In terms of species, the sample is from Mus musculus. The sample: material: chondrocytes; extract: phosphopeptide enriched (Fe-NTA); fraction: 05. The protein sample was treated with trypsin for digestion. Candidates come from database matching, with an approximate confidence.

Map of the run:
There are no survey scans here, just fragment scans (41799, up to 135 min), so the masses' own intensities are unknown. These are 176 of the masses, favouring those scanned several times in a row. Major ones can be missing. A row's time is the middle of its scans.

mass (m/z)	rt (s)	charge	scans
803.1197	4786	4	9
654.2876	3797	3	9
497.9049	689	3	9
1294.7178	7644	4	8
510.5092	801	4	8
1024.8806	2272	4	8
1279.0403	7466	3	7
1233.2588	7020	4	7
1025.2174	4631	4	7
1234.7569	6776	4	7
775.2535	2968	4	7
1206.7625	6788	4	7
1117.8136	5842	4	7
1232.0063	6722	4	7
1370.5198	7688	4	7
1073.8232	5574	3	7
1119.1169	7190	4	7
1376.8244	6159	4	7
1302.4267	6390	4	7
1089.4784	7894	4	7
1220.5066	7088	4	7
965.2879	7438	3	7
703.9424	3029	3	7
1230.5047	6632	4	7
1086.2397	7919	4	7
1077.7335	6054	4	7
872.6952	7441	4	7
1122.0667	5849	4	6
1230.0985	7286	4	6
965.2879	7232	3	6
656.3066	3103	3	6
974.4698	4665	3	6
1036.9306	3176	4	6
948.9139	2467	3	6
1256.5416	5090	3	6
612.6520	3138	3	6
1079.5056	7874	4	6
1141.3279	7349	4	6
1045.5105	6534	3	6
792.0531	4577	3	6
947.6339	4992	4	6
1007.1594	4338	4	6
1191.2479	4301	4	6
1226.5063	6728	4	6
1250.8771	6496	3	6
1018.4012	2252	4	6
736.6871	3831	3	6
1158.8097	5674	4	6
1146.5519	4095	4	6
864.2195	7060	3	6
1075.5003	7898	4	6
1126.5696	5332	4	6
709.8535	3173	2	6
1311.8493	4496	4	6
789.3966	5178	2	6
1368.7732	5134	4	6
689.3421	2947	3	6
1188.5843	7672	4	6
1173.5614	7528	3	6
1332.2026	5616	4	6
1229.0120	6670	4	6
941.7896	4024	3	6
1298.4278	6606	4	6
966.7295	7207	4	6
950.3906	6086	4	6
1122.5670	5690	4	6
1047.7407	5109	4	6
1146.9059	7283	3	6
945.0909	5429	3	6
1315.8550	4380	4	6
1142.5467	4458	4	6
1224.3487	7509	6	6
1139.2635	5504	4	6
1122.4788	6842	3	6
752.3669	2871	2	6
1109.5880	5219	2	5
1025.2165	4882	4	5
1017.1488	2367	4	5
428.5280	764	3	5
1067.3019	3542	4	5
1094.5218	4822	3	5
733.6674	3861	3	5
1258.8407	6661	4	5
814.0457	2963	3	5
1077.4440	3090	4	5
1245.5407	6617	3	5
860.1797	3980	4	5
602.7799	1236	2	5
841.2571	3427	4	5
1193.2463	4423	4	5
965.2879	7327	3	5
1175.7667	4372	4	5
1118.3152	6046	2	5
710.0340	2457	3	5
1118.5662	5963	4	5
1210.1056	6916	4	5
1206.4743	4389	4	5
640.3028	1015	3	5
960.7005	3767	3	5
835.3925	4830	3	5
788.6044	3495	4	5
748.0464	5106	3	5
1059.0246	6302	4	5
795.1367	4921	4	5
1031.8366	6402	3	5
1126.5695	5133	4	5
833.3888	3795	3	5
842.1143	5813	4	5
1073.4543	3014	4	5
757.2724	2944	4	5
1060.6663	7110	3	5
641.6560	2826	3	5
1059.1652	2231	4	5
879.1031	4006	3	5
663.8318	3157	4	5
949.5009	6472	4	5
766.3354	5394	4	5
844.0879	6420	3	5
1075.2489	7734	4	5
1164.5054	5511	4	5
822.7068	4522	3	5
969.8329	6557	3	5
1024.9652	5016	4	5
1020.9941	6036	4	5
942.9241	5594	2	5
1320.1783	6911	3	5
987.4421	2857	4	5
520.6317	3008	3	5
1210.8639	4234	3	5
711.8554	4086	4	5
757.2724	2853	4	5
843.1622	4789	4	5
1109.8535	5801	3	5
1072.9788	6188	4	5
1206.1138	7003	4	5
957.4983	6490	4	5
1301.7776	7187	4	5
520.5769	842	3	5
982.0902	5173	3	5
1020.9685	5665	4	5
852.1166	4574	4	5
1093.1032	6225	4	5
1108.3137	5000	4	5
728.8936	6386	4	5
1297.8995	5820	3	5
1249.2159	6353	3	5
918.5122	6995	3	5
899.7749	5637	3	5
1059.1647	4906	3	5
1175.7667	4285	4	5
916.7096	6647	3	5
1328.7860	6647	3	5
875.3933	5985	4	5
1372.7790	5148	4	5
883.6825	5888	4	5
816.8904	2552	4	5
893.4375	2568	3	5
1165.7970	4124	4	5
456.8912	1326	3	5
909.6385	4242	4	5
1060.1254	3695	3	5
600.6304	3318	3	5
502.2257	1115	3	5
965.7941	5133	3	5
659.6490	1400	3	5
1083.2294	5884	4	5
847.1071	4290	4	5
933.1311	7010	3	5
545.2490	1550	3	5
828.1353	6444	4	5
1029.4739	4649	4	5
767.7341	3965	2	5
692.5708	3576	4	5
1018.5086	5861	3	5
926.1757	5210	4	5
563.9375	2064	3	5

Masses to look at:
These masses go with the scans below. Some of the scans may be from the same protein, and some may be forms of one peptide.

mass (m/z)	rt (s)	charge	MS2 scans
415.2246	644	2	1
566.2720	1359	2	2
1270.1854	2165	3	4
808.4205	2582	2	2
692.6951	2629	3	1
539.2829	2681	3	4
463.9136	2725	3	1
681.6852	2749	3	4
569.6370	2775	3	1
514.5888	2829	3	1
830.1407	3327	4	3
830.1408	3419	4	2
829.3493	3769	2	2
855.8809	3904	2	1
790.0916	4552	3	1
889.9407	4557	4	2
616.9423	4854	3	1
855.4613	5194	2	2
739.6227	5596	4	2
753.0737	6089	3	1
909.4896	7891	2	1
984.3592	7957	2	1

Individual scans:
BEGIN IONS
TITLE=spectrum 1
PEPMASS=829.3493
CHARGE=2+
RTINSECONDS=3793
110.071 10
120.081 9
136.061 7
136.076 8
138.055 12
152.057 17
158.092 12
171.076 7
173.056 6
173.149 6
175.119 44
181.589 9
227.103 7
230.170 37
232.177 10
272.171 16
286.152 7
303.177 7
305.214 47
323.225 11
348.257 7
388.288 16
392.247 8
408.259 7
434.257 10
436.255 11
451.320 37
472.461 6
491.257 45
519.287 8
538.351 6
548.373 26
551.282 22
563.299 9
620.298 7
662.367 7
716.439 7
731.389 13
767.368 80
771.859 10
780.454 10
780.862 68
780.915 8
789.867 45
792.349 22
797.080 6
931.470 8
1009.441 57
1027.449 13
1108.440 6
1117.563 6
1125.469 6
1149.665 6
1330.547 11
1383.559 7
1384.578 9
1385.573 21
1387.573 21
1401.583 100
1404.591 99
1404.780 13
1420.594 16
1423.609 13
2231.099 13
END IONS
What each peak is: 175.119: y1 +R, 303.177: y3 +GA, 491.257: y5 +ST, 620.298: y6 +E, 767.368: y7 +F, 436.255: b1 +[+304.2071]-M, 551.282: b2 +D, 158.092: y1-17, 286.152: y3-17, 792.349: b5-98, 408.259: a1, 120.081: F immonium, 305.214: tag ion
Suggested sequence: [+304.2071]-MDGS[+79.9663]DFESTGAR via the M+1 peak
P(correct): 0.99
Could also be: -
From: Inhibitor of growth protein 5 (Ing5, Q9D8Y8)

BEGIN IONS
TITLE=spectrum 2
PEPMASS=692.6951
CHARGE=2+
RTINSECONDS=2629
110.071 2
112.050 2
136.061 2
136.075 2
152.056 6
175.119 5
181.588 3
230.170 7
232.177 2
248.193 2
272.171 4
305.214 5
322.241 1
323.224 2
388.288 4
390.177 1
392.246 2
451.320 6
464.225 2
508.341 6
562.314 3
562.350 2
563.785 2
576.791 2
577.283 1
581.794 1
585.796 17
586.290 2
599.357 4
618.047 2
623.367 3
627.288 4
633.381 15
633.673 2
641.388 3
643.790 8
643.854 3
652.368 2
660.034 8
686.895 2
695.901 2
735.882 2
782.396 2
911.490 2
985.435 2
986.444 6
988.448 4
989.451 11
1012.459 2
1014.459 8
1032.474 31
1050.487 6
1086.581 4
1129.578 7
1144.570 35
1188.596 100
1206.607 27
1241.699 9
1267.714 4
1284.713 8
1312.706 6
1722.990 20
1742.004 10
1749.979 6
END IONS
What each peak is: no assignments
Suggested sequence: no reliable match

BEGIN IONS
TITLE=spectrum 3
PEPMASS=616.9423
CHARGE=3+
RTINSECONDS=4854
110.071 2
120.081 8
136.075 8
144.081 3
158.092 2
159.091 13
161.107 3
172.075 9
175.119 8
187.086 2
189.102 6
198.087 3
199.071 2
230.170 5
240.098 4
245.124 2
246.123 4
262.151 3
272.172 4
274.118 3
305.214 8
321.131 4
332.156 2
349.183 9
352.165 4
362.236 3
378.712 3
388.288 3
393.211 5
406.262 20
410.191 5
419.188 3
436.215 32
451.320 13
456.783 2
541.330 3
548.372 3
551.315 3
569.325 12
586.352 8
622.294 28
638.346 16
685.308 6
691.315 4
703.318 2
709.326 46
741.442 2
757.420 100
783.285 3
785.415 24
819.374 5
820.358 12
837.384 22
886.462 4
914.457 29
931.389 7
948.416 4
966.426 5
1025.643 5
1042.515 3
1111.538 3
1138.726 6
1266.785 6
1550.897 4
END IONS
What each peak is: 175.119: y1 +R, 262.151: y2 +S, 349.183: y3 +S, 436.215: y4 +S, 622.294: y5 +W, 709.326: y6 +S, 837.384: y7 +Q, 966.426: y8 +E, 406.262: b1 +[+304.2071]-T, 569.325: b2 +Y, 158.092: y1-17, 245.124: y2-17, 332.156: y3-17, 691.315: y6-18, 819.374: y7-18, 820.358: y7-17, 410.191: y7-18(2+), 948.416: y8-18, 551.315: b2-18, 638.346: b3-98, 785.415: b4-98, 914.457: b5-98, 1042.515: b6-98, 541.330: a2, 246.123: internal SW-28, 274.118: internal SW, 120.081: F immonium, 136.075: Y immonium, 159.091: W immonium, 305.214: tag ion
Suggested sequence: [+304.2071]-TYS[+79.9663]FEQSWSSSR
P(correct): 0.99
Could also be: -
From: Partitioning defective 3 homolog (Pard3, Q99NH2)

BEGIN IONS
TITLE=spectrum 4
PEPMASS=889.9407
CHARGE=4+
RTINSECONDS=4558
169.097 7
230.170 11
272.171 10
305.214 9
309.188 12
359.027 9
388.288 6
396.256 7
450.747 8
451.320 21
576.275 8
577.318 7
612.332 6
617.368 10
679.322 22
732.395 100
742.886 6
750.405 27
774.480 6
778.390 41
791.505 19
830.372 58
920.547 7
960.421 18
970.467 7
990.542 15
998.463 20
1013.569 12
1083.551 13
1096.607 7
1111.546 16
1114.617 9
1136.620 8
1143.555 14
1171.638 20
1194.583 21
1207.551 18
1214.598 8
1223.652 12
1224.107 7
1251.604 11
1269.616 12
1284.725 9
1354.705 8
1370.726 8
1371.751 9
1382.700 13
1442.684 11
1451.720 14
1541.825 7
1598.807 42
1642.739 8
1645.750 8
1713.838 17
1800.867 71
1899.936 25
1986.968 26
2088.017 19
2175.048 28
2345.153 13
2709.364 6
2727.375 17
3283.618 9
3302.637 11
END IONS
What each peak is: 451.320: y1 +K[+304.2071], 791.505: y4 +PSR, 396.256: y4(2+), 920.547: y5 +E, 1136.620: y7 +SE, 1223.652: y8 +S, 612.332: y8(2+), 1370.726: y9 +F, 742.886: y10(2+) +N, 1598.807: y11 +N, 1713.838: y12 +D, 1800.867: y13 +S, 1899.936: y14 +V, 1986.968: y15 +S, 2088.017: y16 +T, 2175.048: y17 +S, 2345.153: y19 +GL, 2727.375: y23, 830.372: b4, 998.463: b6 +PA, 1111.546: b7 +L, 1269.616: b9 +TG, 1382.700: b10 +L, 774.480: y4-17, 1214.598: y20-18(2+), 2709.364: y23-18, 617.368: b3-98, 309.188: b3-98(2+), 732.395: b4-98, 450.747: b6-98(2+), 1013.569: b7-98, 1114.617: b8-98, 1194.583: b8-18, 1171.638: b9-98, 1251.604: b9-18, 1284.725: b10-98, 1371.751: b11-98, 1451.720: b11-18, 970.467: a6, 1083.551: a7, 1354.705: a10, 169.097: internal PA, 305.214: tag ion
Suggested sequence: [+304.2071]-RSS[+79.9663]DPALTGLSTSVSDNNFSSEEPSRK[+304.2071]
P(correct): 0.55
Could also be: [+304.2071]-RS[+79.9663]SDPALTGLSTSVSDNNFSSEEPSRK[+304.2071] 0.45
From: Partitioning defective 3 homolog (Pard3, Q99NH2)

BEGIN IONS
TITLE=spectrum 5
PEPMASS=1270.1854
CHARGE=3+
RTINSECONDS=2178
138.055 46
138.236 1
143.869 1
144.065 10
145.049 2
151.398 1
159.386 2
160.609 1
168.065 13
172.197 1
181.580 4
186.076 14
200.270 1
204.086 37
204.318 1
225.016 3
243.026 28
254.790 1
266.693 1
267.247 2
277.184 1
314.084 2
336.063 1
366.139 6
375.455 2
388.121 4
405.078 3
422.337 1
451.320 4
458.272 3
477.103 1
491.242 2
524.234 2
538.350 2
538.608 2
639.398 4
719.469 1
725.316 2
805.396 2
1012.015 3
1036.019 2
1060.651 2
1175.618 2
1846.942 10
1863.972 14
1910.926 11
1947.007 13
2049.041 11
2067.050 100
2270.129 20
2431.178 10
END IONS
What each peak is: no assignments
Suggested sequence: unassigned

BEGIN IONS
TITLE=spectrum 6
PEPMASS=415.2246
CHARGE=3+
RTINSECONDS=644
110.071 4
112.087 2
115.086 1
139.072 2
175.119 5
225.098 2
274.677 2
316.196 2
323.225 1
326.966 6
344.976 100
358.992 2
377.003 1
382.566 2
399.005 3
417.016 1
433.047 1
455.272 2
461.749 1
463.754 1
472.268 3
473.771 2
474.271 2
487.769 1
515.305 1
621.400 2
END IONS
What each peak is: 175.119: y1 +R, 515.305: y4 +PSR, 274.677: b2(2+) +[+304.2071]-SR, 316.196: b3-98(2+), 382.566: parent-98(3+), 112.087: R-17 immonium
Suggested sequence: [+304.2071]-SRT[+79.9663]PSRR
P(correct): 0.75
Could also be: [+304.2071]-S[+79.9663]RTPSRR 0.15
From: Protein SON (Son, Q9QX47)

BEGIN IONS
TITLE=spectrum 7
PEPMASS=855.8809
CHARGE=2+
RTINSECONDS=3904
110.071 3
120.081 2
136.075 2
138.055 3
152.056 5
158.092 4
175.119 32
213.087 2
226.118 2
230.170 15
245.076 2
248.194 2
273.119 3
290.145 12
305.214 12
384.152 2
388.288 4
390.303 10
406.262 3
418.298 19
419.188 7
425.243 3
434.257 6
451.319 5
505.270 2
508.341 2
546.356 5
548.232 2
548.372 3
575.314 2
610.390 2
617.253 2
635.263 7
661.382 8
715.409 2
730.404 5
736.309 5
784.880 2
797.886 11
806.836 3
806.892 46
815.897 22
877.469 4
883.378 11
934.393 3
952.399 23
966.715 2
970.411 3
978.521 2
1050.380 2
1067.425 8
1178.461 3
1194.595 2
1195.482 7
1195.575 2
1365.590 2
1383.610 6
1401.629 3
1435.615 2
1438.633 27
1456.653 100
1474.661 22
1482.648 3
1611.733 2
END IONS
What each peak is: 175.119: y1 +R, 290.145: y2 +D, 419.188: y3 +E, 548.232: y4 +E, 635.263: y5 +S, 736.309: y6 +T, 883.378: y7 +F, 1050.380: y8 +S[+79.9663], 418.298: b1 +[+304.2071]-I, 546.356: b2 +Q, 661.382: b3 +D, 158.092: y1-17, 273.119: y2-17, 617.253: y5-18, 952.399: y8-98, 1067.425: y9-98, 1195.482: y10-98, 730.404: b4-98, 877.469: b5-98, 978.521: b6-98, 1194.595: b8-98, 390.303: a1, 806.892: parent-98(2+), 245.076: internal ED, 120.081: F immonium, 305.214: tag ion
Suggested sequence: [+304.2071]-IQDS[+79.9663]FTSEEDR
P(correct): 0.99
Could also be: -
From: Partitioning defective 3 homolog (Pard3, Q99NH2)

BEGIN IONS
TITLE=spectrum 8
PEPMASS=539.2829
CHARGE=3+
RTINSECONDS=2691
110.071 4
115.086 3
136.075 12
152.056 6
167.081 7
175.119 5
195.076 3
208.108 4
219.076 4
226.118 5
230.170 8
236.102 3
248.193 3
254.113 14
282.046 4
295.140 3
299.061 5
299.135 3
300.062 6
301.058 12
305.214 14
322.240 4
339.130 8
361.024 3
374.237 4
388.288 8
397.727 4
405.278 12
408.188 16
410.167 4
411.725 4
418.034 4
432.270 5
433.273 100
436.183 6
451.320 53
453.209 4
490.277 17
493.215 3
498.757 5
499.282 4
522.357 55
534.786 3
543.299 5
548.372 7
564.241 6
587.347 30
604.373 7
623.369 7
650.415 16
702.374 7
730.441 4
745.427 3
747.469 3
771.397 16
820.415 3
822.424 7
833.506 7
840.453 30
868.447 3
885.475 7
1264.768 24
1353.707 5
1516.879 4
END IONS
What each peak is: 451.320: y1 +K[+304.2071], 522.357: y2 +A, 650.415: y3 +Q, 747.469: y4 +P, 374.237: y4(2+), 433.273: b1 +[+304.2071]-Q, 587.347: b3 +PG, 702.374: b4 +D, 730.441: y4-17, 543.299: y8-98(2+), 771.397: b5-98, 868.447: b6-98, 405.278: a1, 226.118: internal PQ, 305.214: tag ion
Suggested sequence: [+304.2071]-QPGDS[+79.9663]PQAK[+304.2071]
P(correct): 0.99
Could also be: -
From: Epidermal growth factor receptor kinase substrate 8-like protein 2 (Eps8l2, Q99K30)

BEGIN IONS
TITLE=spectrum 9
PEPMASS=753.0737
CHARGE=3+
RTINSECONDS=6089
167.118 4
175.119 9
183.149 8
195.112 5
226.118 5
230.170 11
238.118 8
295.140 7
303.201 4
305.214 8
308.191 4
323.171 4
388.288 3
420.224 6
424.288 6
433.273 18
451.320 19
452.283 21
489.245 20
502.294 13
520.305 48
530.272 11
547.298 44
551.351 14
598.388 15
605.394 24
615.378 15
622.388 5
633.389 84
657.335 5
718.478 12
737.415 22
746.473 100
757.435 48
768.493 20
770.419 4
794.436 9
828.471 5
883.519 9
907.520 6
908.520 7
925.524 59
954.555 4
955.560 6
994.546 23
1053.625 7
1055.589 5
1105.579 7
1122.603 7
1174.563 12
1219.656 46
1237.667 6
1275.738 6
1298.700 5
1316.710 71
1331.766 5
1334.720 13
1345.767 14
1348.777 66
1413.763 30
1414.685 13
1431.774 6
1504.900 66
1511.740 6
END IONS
What each peak is: 175.119: y1 +R, 547.298: y4 +PFQ, 757.435: y6 +PI, 828.471: y7 +A, 925.524: y8 +P, 1414.685: y12, 1511.740: y13 +P, 433.273: b1 +[+304.2071]-Q, 520.305: b2 +S, 633.389: b3 +I, 746.473: b4 +L, 530.272: y4-17, 994.546: y9-98, 1122.603: y10-98, 1219.656: y11-98, 1316.710: y12-98, 1413.763: y13-98, 502.294: b2-18, 615.378: b3-18, 1331.766: b10-98, 605.394: a3, 718.478: a4, 167.118: internal PP-28, 195.112: internal PP, 226.118: internal PQ, 323.171: internal PPQ, 420.224: internal PPPQ, 305.214: tag ion
Suggested sequence: [+304.2071]-QSILPPPQS[+79.9663]PAPIPFQR
P(correct): 0.99
Could also be: -
From: Epidermal growth factor receptor kinase substrate 8-like protein 2 (Eps8l2, Q99K30)
Likely also present: [+304.2071]-FVADGIFK[+304.2071] (2+), giving 451.320: y1, 551.351: b2, 598.388: y2, 622.388: b3, 737.415: b4, 768.493: y4, 794.436: b5, 883.519: y5, 907.520: b6, 954.555: y6, 1053.625: y7

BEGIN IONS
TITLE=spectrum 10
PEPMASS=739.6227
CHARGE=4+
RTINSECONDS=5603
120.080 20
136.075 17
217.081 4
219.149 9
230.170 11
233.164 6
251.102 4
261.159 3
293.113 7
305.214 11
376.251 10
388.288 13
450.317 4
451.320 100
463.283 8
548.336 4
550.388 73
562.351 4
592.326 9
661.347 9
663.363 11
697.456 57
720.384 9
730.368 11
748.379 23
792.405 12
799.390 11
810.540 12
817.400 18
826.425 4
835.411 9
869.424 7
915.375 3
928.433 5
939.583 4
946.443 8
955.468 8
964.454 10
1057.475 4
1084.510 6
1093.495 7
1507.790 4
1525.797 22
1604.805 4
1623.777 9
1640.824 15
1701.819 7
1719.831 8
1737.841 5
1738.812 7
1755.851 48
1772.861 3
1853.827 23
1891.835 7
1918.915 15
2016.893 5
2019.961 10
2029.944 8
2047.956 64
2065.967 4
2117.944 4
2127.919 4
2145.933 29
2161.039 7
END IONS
What each peak is: 451.320: y1 +K[+304.2071], 550.388: y2 +V, 697.456: y3 +F, 810.540: y4 +I, 939.583: y5 +E, 376.251: b1 +[+304.2071]-A, 463.283: b2 +S, 592.326: b3 +E, 1623.777: b9, 1738.812: b10 +D, 1853.827: b11 +D, 2016.893: b12 +Y, 2145.933: b13 +E, 661.347: b4-98, 748.379: b5-98, 835.411: b6-98, 915.375: b6-18, 964.454: b7-98, 1093.495: b8-98, 1525.797: b9-98, 1640.824: b10-98, 1755.851: b11-98, 1918.915: b12-98, 2047.956: b13-98, 2127.919: b13-18, 2161.039: b14-98, 2117.944: a13, 217.081: internal SE, 233.164: internal IF-28, 261.159: internal IF, 293.113: internal YE, 548.336: internal K[+304.2071]D, 562.351: internal EK[+304.2071], 663.363: internal K[+304.2071]DD, 792.405: internal EK[+304.2071]DD, 826.425: internal K[+304.2071]DDY, 120.080: F immonium, 136.075: Y immonium, 305.214: tag ion
Suggested sequence: [+304.2071]-ASES[+79.9663]SSEEK[+304.2071]DDYEIFVK[+304.2071]
P(correct): 0.70
Could also be: [+304.2071]-ASESS[+79.9663]SEEK[+304.2071]DDYEIFVK[+304.2071] 0.20; [+304.2071]-ASESSS[+79.9663]EEK[+304.2071]DDYEIFVK[+304.2071] 0.05
From: Protein SON (Son, Q9QX47)

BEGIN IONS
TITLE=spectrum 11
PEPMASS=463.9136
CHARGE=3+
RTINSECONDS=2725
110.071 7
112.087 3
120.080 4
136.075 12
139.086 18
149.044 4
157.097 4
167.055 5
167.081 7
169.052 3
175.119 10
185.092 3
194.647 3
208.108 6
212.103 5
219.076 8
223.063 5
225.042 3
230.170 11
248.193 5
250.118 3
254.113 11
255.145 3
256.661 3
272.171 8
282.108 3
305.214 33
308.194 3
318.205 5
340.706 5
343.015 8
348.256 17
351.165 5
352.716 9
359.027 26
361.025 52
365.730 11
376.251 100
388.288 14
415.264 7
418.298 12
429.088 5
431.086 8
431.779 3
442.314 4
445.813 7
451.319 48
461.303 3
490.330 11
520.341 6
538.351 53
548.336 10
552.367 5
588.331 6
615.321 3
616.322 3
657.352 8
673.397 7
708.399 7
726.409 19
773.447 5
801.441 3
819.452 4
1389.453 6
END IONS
What each peak is: 451.319: y1 +K[+304.2071], 538.351: y2 +S, 318.205: y3(2+) +P, 376.251: b1 +[+304.2071]-A, 588.331: b3 +PD, 520.341: y2-18, 352.716: y4-98(2+), 819.452: y5-98, 657.352: b4-98, 348.256: a1, 305.214: tag ion
Suggested sequence: [+304.2071]-APDS[+79.9663]PSK[+304.2071]
P(correct): 0.99
Could also be: -
From: Microcephalin (Mcph1, Q7TT79)

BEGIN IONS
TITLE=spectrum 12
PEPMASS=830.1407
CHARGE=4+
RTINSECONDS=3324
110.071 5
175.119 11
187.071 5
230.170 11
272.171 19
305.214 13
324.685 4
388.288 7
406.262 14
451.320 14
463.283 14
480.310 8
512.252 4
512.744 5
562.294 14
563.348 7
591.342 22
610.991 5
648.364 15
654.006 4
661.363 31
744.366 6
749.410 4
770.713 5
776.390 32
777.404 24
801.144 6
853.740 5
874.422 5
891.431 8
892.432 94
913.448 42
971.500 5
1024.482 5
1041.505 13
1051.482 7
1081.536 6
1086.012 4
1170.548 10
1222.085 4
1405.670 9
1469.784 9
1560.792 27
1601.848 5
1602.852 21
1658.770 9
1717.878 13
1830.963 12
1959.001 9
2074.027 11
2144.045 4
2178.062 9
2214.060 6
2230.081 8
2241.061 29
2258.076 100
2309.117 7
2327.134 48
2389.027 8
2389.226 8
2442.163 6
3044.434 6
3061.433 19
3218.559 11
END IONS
What each peak is: 175.119: y1 +R, 562.294: y5, 661.363: y6 +V, 776.390: y7 +D, 913.448: y8 +H, 1041.505: y9 +Q, 1170.548: y10 +E, 1602.852: y11 +K[+304.2071], 1717.878: y12 +D, 1830.963: y13 +L, 610.991: y13(3+), 654.006: y14(3+) +E, 1081.536: y16(2+) +SD, 406.262: b1 +[+304.2071]-T, 463.283: b2 +G, 591.342: b3 +Q, 648.364: b4 +G, 777.404: b5 +E, 892.432: b6 +D, 1024.482: y9-17, 512.252: y9-18(2+), 512.744: y9-17(2+), 971.500: y14-18(2+), 2144.045: y16-18, 1222.085: y19-98(2+), 874.422: b6-18, 563.348: a3, 749.410: a5, 187.071: internal GE, 110.071: H immonium, 305.214: tag ion
Suggested sequence: [+304.2071]-TGQGEDPS[+79.9663]SDELDK[+304.2071]EQHDVTNATR
P(correct): 0.85
Could also be: [+304.2071]-TGQGEDPSS[+79.9663]DELDK[+304.2071]EQHDVTNATR 0.10
From: E3 UFM1-protein ligase 1 (Ufl1, Q8CCJ3)

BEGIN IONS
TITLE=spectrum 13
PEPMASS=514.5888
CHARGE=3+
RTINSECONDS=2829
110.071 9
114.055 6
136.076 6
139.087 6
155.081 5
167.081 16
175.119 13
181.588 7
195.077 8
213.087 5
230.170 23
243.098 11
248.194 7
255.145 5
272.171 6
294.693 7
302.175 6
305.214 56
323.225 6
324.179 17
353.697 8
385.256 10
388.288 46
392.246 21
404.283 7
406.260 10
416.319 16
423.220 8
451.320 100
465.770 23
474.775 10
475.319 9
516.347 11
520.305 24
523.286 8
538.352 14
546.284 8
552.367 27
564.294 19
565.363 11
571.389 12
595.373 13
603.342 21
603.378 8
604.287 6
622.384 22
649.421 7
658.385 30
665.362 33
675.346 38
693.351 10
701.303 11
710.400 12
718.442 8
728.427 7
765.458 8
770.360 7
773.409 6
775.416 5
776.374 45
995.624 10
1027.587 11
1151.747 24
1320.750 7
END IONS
What each peak is: 451.320: y1 +K[+304.2071], 565.363: y2 +N, 622.384: y3 +G, 392.246: b1 +[+304.2071]-S, 523.286: b2 +M, 693.351: b4-98, 305.214: tag ion
Suggested sequence: [+304.2071]-SMS[+79.9663]TEGNK[+304.2071]
P(correct): 0.65
Could also be: [+304.2071]-SMST[+79.9663]EGNK[+304.2071] 0.30
From: Partitioning defective 3 homolog (Pard3, Q99NH2)

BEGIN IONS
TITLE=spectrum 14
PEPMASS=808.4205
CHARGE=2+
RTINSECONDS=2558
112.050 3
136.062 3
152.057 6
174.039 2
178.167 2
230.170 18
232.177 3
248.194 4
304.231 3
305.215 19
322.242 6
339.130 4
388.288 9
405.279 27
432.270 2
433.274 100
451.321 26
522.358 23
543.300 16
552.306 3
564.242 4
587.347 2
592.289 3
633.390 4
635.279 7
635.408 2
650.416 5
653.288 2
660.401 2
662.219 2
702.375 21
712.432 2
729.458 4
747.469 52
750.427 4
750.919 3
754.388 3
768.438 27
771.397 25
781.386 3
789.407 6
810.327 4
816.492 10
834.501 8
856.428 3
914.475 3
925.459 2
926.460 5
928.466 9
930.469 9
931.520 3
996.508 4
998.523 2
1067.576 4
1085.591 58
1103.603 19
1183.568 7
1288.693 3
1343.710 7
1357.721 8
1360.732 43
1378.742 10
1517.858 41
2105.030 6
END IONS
Same neutral mass as scan 8, at another charge, but 2 min earlier. Recurring here: that scan's b1, b3, b4, y1, y2, y3 and y4.
What each peak is: 451.321: y1 +K[+304.2071], 522.358: y2 +A, 650.416: y3 +Q, 747.469: y4 +P, 914.475: y5 +S[+79.9663], 1183.568: y8 +PGD, 592.289: y8(2+), 433.274: b1 +[+304.2071]-Q, 587.347: b3 +PG, 702.375: b4 +D, 633.390: y3-17, 729.458: y4-18, 816.492: y5-98, 931.520: y6-98, 1085.591: y8-98, 543.300: y8-98(2+), 771.397: b5-98, 996.508: b7-98, 405.279: a1, 662.219: internal PGDS[+79.9663]PQ, 305.215: tag ion
Suggested sequence: [+304.2071]-QPGDS[+79.9663]PQAK[+304.2071]
P(correct): 0.99
Could also be: -
From: Epidermal growth factor receptor kinase substrate 8-like protein 2 (Eps8l2, Q99K30)

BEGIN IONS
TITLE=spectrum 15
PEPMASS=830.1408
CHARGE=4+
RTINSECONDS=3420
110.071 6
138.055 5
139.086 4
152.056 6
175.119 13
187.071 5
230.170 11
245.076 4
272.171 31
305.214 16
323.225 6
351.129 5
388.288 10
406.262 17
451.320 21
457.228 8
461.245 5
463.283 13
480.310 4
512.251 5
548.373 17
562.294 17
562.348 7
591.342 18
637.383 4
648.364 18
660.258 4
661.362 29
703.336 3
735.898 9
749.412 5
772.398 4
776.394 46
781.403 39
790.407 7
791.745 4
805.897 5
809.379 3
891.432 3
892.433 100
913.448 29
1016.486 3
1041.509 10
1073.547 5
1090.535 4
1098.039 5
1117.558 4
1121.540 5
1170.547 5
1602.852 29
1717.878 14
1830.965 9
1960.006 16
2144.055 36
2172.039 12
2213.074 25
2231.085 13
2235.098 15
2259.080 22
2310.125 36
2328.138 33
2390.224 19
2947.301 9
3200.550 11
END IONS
Same precursor as scan 12, but 2 min later. A modification may sit on another residue here, which would move the fragments between the two sites. Recurring here: that scan's y6, y7, y8, y9, y10, y11, y12 and y13.
What each peak is: 175.119: y1 +R, 461.245: y4 +NAT, 562.294: y5 +T, 661.362: y6 +V, 776.394: y7 +D, 913.448: y8 +H, 457.228: y8(2+), 1041.509: y9 +Q, 1170.547: y10 +E, 1602.852: y11 +K[+304.2071], 1717.878: y12 +D, 1830.965: y13 +L, 1960.006: y14 +E, 809.379: y18(3+), 406.262: b1 +[+304.2071]-T, 463.283: b2 +G, 591.342: b3 +Q, 648.364: b4 +G, 892.433: b6 +ED, 512.251: y9-18(2+), 2144.055: y16-98, 2231.085: y17-98, 2328.138: y18-98, 187.071: internal GE, 245.076: internal ED, 562.348: internal K[+304.2071]E, 110.071: H immonium, 305.214: tag ion
Suggested sequence: [+304.2071]-TGQGEDPSS[+79.9663]DELDK[+304.2071]EQHDVTNATR
P(correct): 0.55
Could also be: [+304.2071]-TGQGEDPS[+79.9663]SDELDK[+304.2071]EQHDVTNATR 0.45
From: E3 UFM1-protein ligase 1 (Ufl1, Q8CCJ3)

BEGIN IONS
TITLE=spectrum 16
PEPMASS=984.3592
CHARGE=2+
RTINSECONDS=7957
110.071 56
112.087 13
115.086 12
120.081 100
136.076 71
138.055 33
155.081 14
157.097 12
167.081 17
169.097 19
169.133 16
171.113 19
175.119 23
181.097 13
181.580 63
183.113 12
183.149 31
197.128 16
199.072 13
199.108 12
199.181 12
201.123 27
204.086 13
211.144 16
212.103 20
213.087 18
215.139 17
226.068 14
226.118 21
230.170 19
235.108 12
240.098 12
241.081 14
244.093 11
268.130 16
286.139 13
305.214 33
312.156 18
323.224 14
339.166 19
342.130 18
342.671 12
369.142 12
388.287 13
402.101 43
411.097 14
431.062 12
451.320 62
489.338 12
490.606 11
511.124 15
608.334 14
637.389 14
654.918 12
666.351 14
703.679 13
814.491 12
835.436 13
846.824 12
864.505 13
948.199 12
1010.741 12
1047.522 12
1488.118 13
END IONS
What each peak is: no assignments
Suggested sequence: not identified

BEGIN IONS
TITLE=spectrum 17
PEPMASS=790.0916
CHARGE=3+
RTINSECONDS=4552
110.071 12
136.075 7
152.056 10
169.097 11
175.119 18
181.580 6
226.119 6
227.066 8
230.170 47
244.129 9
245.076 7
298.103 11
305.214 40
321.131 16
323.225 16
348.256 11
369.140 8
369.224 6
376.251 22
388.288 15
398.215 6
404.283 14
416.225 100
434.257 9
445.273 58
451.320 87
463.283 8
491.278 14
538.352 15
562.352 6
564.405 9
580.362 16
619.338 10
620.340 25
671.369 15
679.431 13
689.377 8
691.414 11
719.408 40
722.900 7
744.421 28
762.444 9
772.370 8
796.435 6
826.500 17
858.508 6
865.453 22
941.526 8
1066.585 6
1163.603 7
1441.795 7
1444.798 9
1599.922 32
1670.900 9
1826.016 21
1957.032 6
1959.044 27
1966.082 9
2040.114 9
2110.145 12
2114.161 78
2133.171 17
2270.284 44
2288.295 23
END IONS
What each peak is: 451.320: y1 +K[+304.2071], 580.362: y2 +E, 679.431: y3 +V, 826.500: y4 +F, 941.526: y5 +D, 1599.922: y8 +PEK[+304.2071], 1826.016: y10 +PE, 376.251: b1 +[+304.2071]-A, 562.352: y2-18, 445.273: b2-98, 671.369: b4-98, 1444.798: b8-98, 722.900: b8-98(2+), 796.435: b9-98(2+), 348.256: a1, 305.214: tag ion
Suggested sequence: [+304.2071]-AS[+79.9663]PEPEK[+304.2071]DFVEK[+304.2071]
P(correct): 0.99
Could also be: -
From: Protein kinase C binding protein 1 (Zmynd8, Q80Y82)

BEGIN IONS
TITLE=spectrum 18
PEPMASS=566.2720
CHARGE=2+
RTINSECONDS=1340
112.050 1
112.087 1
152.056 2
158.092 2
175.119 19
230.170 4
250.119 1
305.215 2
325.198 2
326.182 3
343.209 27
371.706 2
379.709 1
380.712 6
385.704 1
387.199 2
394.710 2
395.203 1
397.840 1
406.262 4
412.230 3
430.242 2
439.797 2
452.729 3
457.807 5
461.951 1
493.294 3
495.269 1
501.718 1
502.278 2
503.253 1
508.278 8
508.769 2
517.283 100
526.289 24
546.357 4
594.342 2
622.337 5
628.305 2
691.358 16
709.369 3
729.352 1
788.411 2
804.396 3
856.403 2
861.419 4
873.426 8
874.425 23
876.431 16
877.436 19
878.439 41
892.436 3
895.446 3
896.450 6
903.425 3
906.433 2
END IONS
What each peak is: 175.119: y1 +R, 343.209: y3 +PA, 406.262: b1 +[+304.2071]-T, 493.294: b2 +S, 622.337: b3 +E, 158.092: y1-17, 325.198: y3-18, 326.182: y3-17, 412.230: y4-98, 628.305: y6-98, 691.358: b4-98, 788.411: b5-98, 594.342: a3, 517.283: parent-98(2+), 112.087: R-17 immonium, 305.215: tag ion
Suggested sequence: [+304.2071]-TSES[+79.9663]PAR
P(correct): 0.99
Could also be: -
From: Cytoplasmic dynein 1 light intermediate chain 2 (Dync1li2, Q6PDL0)

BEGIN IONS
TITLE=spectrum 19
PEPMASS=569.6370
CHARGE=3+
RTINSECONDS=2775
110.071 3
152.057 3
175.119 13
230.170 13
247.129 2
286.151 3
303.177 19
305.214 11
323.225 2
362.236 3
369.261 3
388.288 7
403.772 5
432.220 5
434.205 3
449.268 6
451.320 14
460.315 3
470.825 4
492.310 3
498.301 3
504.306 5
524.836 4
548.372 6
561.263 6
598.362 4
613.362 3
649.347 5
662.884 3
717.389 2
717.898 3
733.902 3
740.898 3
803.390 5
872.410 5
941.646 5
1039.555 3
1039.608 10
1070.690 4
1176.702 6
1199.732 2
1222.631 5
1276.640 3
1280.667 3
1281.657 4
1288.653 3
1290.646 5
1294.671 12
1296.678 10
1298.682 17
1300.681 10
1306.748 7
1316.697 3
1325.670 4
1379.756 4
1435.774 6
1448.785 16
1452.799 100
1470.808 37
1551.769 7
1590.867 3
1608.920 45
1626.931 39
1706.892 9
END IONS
What each peak is: 175.119: y1 +R, 303.177: y2 +Q, 432.220: y3 +E, 561.263: y4 +E, 803.390: y6 +LE, 369.261: b1(2+) +[+304.2071]-K[+304.2071], 286.151: y2-17, 872.410: y7-98, 403.772: b2-98(2+), 460.315: b3-98(2+), 524.836: b4-98(2+), 1306.748: b6-98, 1706.892: parent, 305.214: tag ion
Suggested sequence: [+304.2071]-K[+304.2071]S[+79.9663]LEEEQR
P(correct): 0.90
Could also be: -
From: Rho guanine nucleotide exchange factor 7 (Arhgef7, Q9ES28)

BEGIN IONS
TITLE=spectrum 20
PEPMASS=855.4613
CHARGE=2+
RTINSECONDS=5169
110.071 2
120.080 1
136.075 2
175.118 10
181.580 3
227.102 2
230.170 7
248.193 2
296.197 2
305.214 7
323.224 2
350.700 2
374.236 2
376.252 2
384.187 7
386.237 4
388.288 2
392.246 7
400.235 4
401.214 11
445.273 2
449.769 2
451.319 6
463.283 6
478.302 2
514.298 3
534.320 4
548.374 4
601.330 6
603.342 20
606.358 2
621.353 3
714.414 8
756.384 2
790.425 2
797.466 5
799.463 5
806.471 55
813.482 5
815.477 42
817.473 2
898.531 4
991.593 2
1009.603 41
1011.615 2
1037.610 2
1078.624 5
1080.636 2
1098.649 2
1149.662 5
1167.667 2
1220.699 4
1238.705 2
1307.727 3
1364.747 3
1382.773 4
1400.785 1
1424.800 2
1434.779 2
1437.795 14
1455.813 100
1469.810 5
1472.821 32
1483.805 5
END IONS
What each peak is: 175.118: y1 +R, 401.214: y3 +PE, 514.298: y4 +I, 601.330: y5 +S, 714.414: y6 +I, 813.482: y7 +V, 1009.603: y9 +PV, 392.246: b1 +[+304.2071]-S, 463.283: b2 +A, 534.320: b3 +A, 384.187: y3-17, 991.593: y9-18, 1078.624: y10-98, 1149.662: y11-98, 1220.699: y12-98, 445.273: b2-18, 603.342: b4-98, 799.463: b6-98, 898.531: b7-98, 1011.615: b8-98, 1098.649: b9-98, 806.471: parent-98(2+), 227.102: internal PE, 296.197: internal PVV, 305.214: tag ion
Suggested sequence: [+304.2071]-SAAS[+79.9663]PVVISIPER
P(correct): 0.99
Could also be: -
From: Protein SON (Son, Q9QX47)

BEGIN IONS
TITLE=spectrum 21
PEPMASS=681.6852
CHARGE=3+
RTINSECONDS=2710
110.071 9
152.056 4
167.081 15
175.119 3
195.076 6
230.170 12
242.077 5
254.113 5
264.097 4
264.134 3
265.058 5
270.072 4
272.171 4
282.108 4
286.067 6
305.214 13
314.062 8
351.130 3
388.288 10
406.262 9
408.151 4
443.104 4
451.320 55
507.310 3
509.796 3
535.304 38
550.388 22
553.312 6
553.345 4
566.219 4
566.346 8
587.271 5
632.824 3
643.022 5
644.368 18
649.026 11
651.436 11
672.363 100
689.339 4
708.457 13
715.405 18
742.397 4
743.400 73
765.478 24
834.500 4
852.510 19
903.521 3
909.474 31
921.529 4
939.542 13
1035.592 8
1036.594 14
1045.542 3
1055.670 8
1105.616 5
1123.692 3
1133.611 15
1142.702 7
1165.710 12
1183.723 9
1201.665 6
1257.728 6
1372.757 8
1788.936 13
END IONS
What each peak is: 451.320: y1 +K[+304.2071], 550.388: y2 +V, 651.436: y3 +T, 708.457: y4 +G, 765.478: y5 +G, 852.510: y6 +S, 939.542: y7 +S, 1036.594: y8 +P, 406.262: b1 +[+304.2071]-T, 535.304: b2 +E, 672.363: b3 +H, 743.400: b4 +A, 834.500: y6-18, 921.529: y7-18, 509.796: y8-18(2+), 1105.616: y9-98, 553.312: y9-98(2+), 909.474: b6-98, 587.271: b8-18(2+), 507.310: a2, 644.368: a3, 715.405: a4, 649.026: parent-98(3+), 265.058: internal PS[+79.9663], 110.071: H immonium, 305.214: tag ion
Suggested sequence: [+304.2071]-TEHAPS[+79.9663]PSSGGTVK[+304.2071]
P(correct): 0.98
Could also be: -
From: Cyclin-dependent kinase 13 (Cdk13, Q69ZA1)

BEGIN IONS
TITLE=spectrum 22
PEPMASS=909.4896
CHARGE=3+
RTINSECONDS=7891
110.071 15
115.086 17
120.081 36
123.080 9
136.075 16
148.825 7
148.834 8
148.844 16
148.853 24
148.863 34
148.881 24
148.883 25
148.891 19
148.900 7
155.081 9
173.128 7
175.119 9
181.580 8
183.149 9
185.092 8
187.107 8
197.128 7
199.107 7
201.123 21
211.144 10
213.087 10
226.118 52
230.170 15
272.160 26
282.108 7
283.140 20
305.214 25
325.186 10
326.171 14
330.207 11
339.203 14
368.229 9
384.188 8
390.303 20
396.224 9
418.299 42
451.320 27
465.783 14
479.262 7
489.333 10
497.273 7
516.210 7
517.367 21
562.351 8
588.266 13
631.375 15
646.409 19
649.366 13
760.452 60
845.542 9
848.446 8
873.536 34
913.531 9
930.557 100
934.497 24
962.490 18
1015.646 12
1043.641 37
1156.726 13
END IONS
What each peak is: 451.320: y1 +K[+304.2071], 418.299: b1 +[+304.2071]-I, 517.367: b2 +V, 646.409: b3 +E, 760.452: b4 +N, 873.536: b5 +L, 930.557: b6 +G, 1043.641: b7 +I, 1156.726: b8 +L, 913.531: b6-17, 390.303: a1, 845.542: a5, 1015.646: a7, 283.140: internal GPQ, 339.203: internal PQL, 396.224: internal GPQL, 120.081: F immonium, 305.214: tag ion
Suggested sequence: [+304.2071]-IVENLGILT[+79.9663]GPQLFS[+79.9663]LN[+0.9840]K[+304.2071] via the M+1 peak
P(correct): 0.45
Could also be: [+304.2071]-IVENLGILT[+79.9663]GPQ[+0.9840]LFS[+79.9663]LNK[+304.2071] via the M+1 peak 0.35; [+304.2071]-IVENLGILT[+79.9663]GPQLFS[+79.9663]LNK[+304.2071] via the M+2 peak 0.10
From: Epidermal growth factor receptor kinase substrate 8-like protein 2 (Eps8l2, Q99K30)

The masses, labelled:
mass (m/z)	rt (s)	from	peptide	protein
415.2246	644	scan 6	[+304.2071]-SRT[+79.9663]PSRR (site uncertain)	Son
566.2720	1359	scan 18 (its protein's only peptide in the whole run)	[+304.2071]-TSES[+79.9663]PAR	Dync1li2 (rests on one peptide)
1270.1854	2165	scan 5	no label	-
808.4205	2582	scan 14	[+304.2071]-QPGDS[+79.9663]PQAK[+304.2071]	Eps8l2
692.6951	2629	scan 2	no label	-
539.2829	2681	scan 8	[+304.2071]-QPGDS[+79.9663]PQAK[+304.2071]	Eps8l2
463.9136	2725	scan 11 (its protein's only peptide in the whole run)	[+304.2071]-APDS[+79.9663]PSK[+304.2071]	Mcph1 (rests on one peptide)
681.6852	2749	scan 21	[+304.2071]-TEHAPS[+79.9663]PSSGGTVK[+304.2071]	Cdk13
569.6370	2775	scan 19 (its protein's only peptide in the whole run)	[+304.2071]-K[+304.2071]S[+79.9663]LEEEQR	Arhgef7 (rests on one peptide)
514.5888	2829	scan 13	[+304.2071]-SMS[+79.9663]TEGNK[+304.2071] (site uncertain)	Pard3
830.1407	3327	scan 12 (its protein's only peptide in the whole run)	[+304.2071]-TGQGEDPS[+79.9663]SDELDK[+304.2071]EQHDVTNATR (site uncertain)	Ufl1 (rests on one peptide)
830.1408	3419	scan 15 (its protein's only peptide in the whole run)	[+304.2071]-TGQGEDPSS[+79.9663]DELDK[+304.2071]EQHDVTNATR (site uncertain)	Ufl1 (rests on one peptide)
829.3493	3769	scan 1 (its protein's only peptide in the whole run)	[+304.2071]-MDGS[+79.9663]DFESTGAR via the M+1 peak	Ing5 (rests on one peptide)
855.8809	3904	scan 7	[+304.2071]-IQDS[+79.9663]FTSEEDR	Pard3
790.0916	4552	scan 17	[+304.2071]-AS[+79.9663]PEPEK[+304.2071]DFVEK[+304.2071]	Zmynd8
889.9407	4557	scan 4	[+304.2071]-RSS[+79.9663]DPALTGLSTSVSDNNFSSEEPSRK[+304.2071] (site uncertain)	Pard3
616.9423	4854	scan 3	[+304.2071]-TYS[+79.9663]FEQSWSSSR	Pard3
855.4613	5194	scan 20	[+304.2071]-SAAS[+79.9663]PVVISIPER	Son
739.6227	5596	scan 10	[+304.2071]-ASES[+79.9663]SSEEK[+304.2071]DDYEIFVK[+304.2071] (site uncertain)	Son
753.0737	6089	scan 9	[+304.2071]-QSILPPPQS[+79.9663]PAPIPFQR	Eps8l2
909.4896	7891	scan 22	[+304.2071]-IVENLGILT[+79.9663]GPQLFS[+79.9663]LN[+0.9840]K[+304.2071] via the M+1 peak (uncertain)	Eps8l2
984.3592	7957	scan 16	no label	-

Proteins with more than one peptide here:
- Scans 3, 4, 7 and 13: 4 peptides of Partitioning defective 3 homolog (Pard3, Q99NH2). These scans cover residues 142-168, 665-672, 1039-1049 and 1170-1181 of its 1333 residues.
- Scans 6, 10 and 20: 3 peptides of Protein SON (Son, Q9QX47). These scans cover residues 1791-1820 and 1947-1953 of its 2444 residues.
- Scans 8, 9, 14 and 22: 3 peptides of Epidermal growth factor receptor kinase substrate 8-like protein 2 (Eps8l2, Q99K30). These scans cover residues 196-221 and 649-666 of its 729 residues.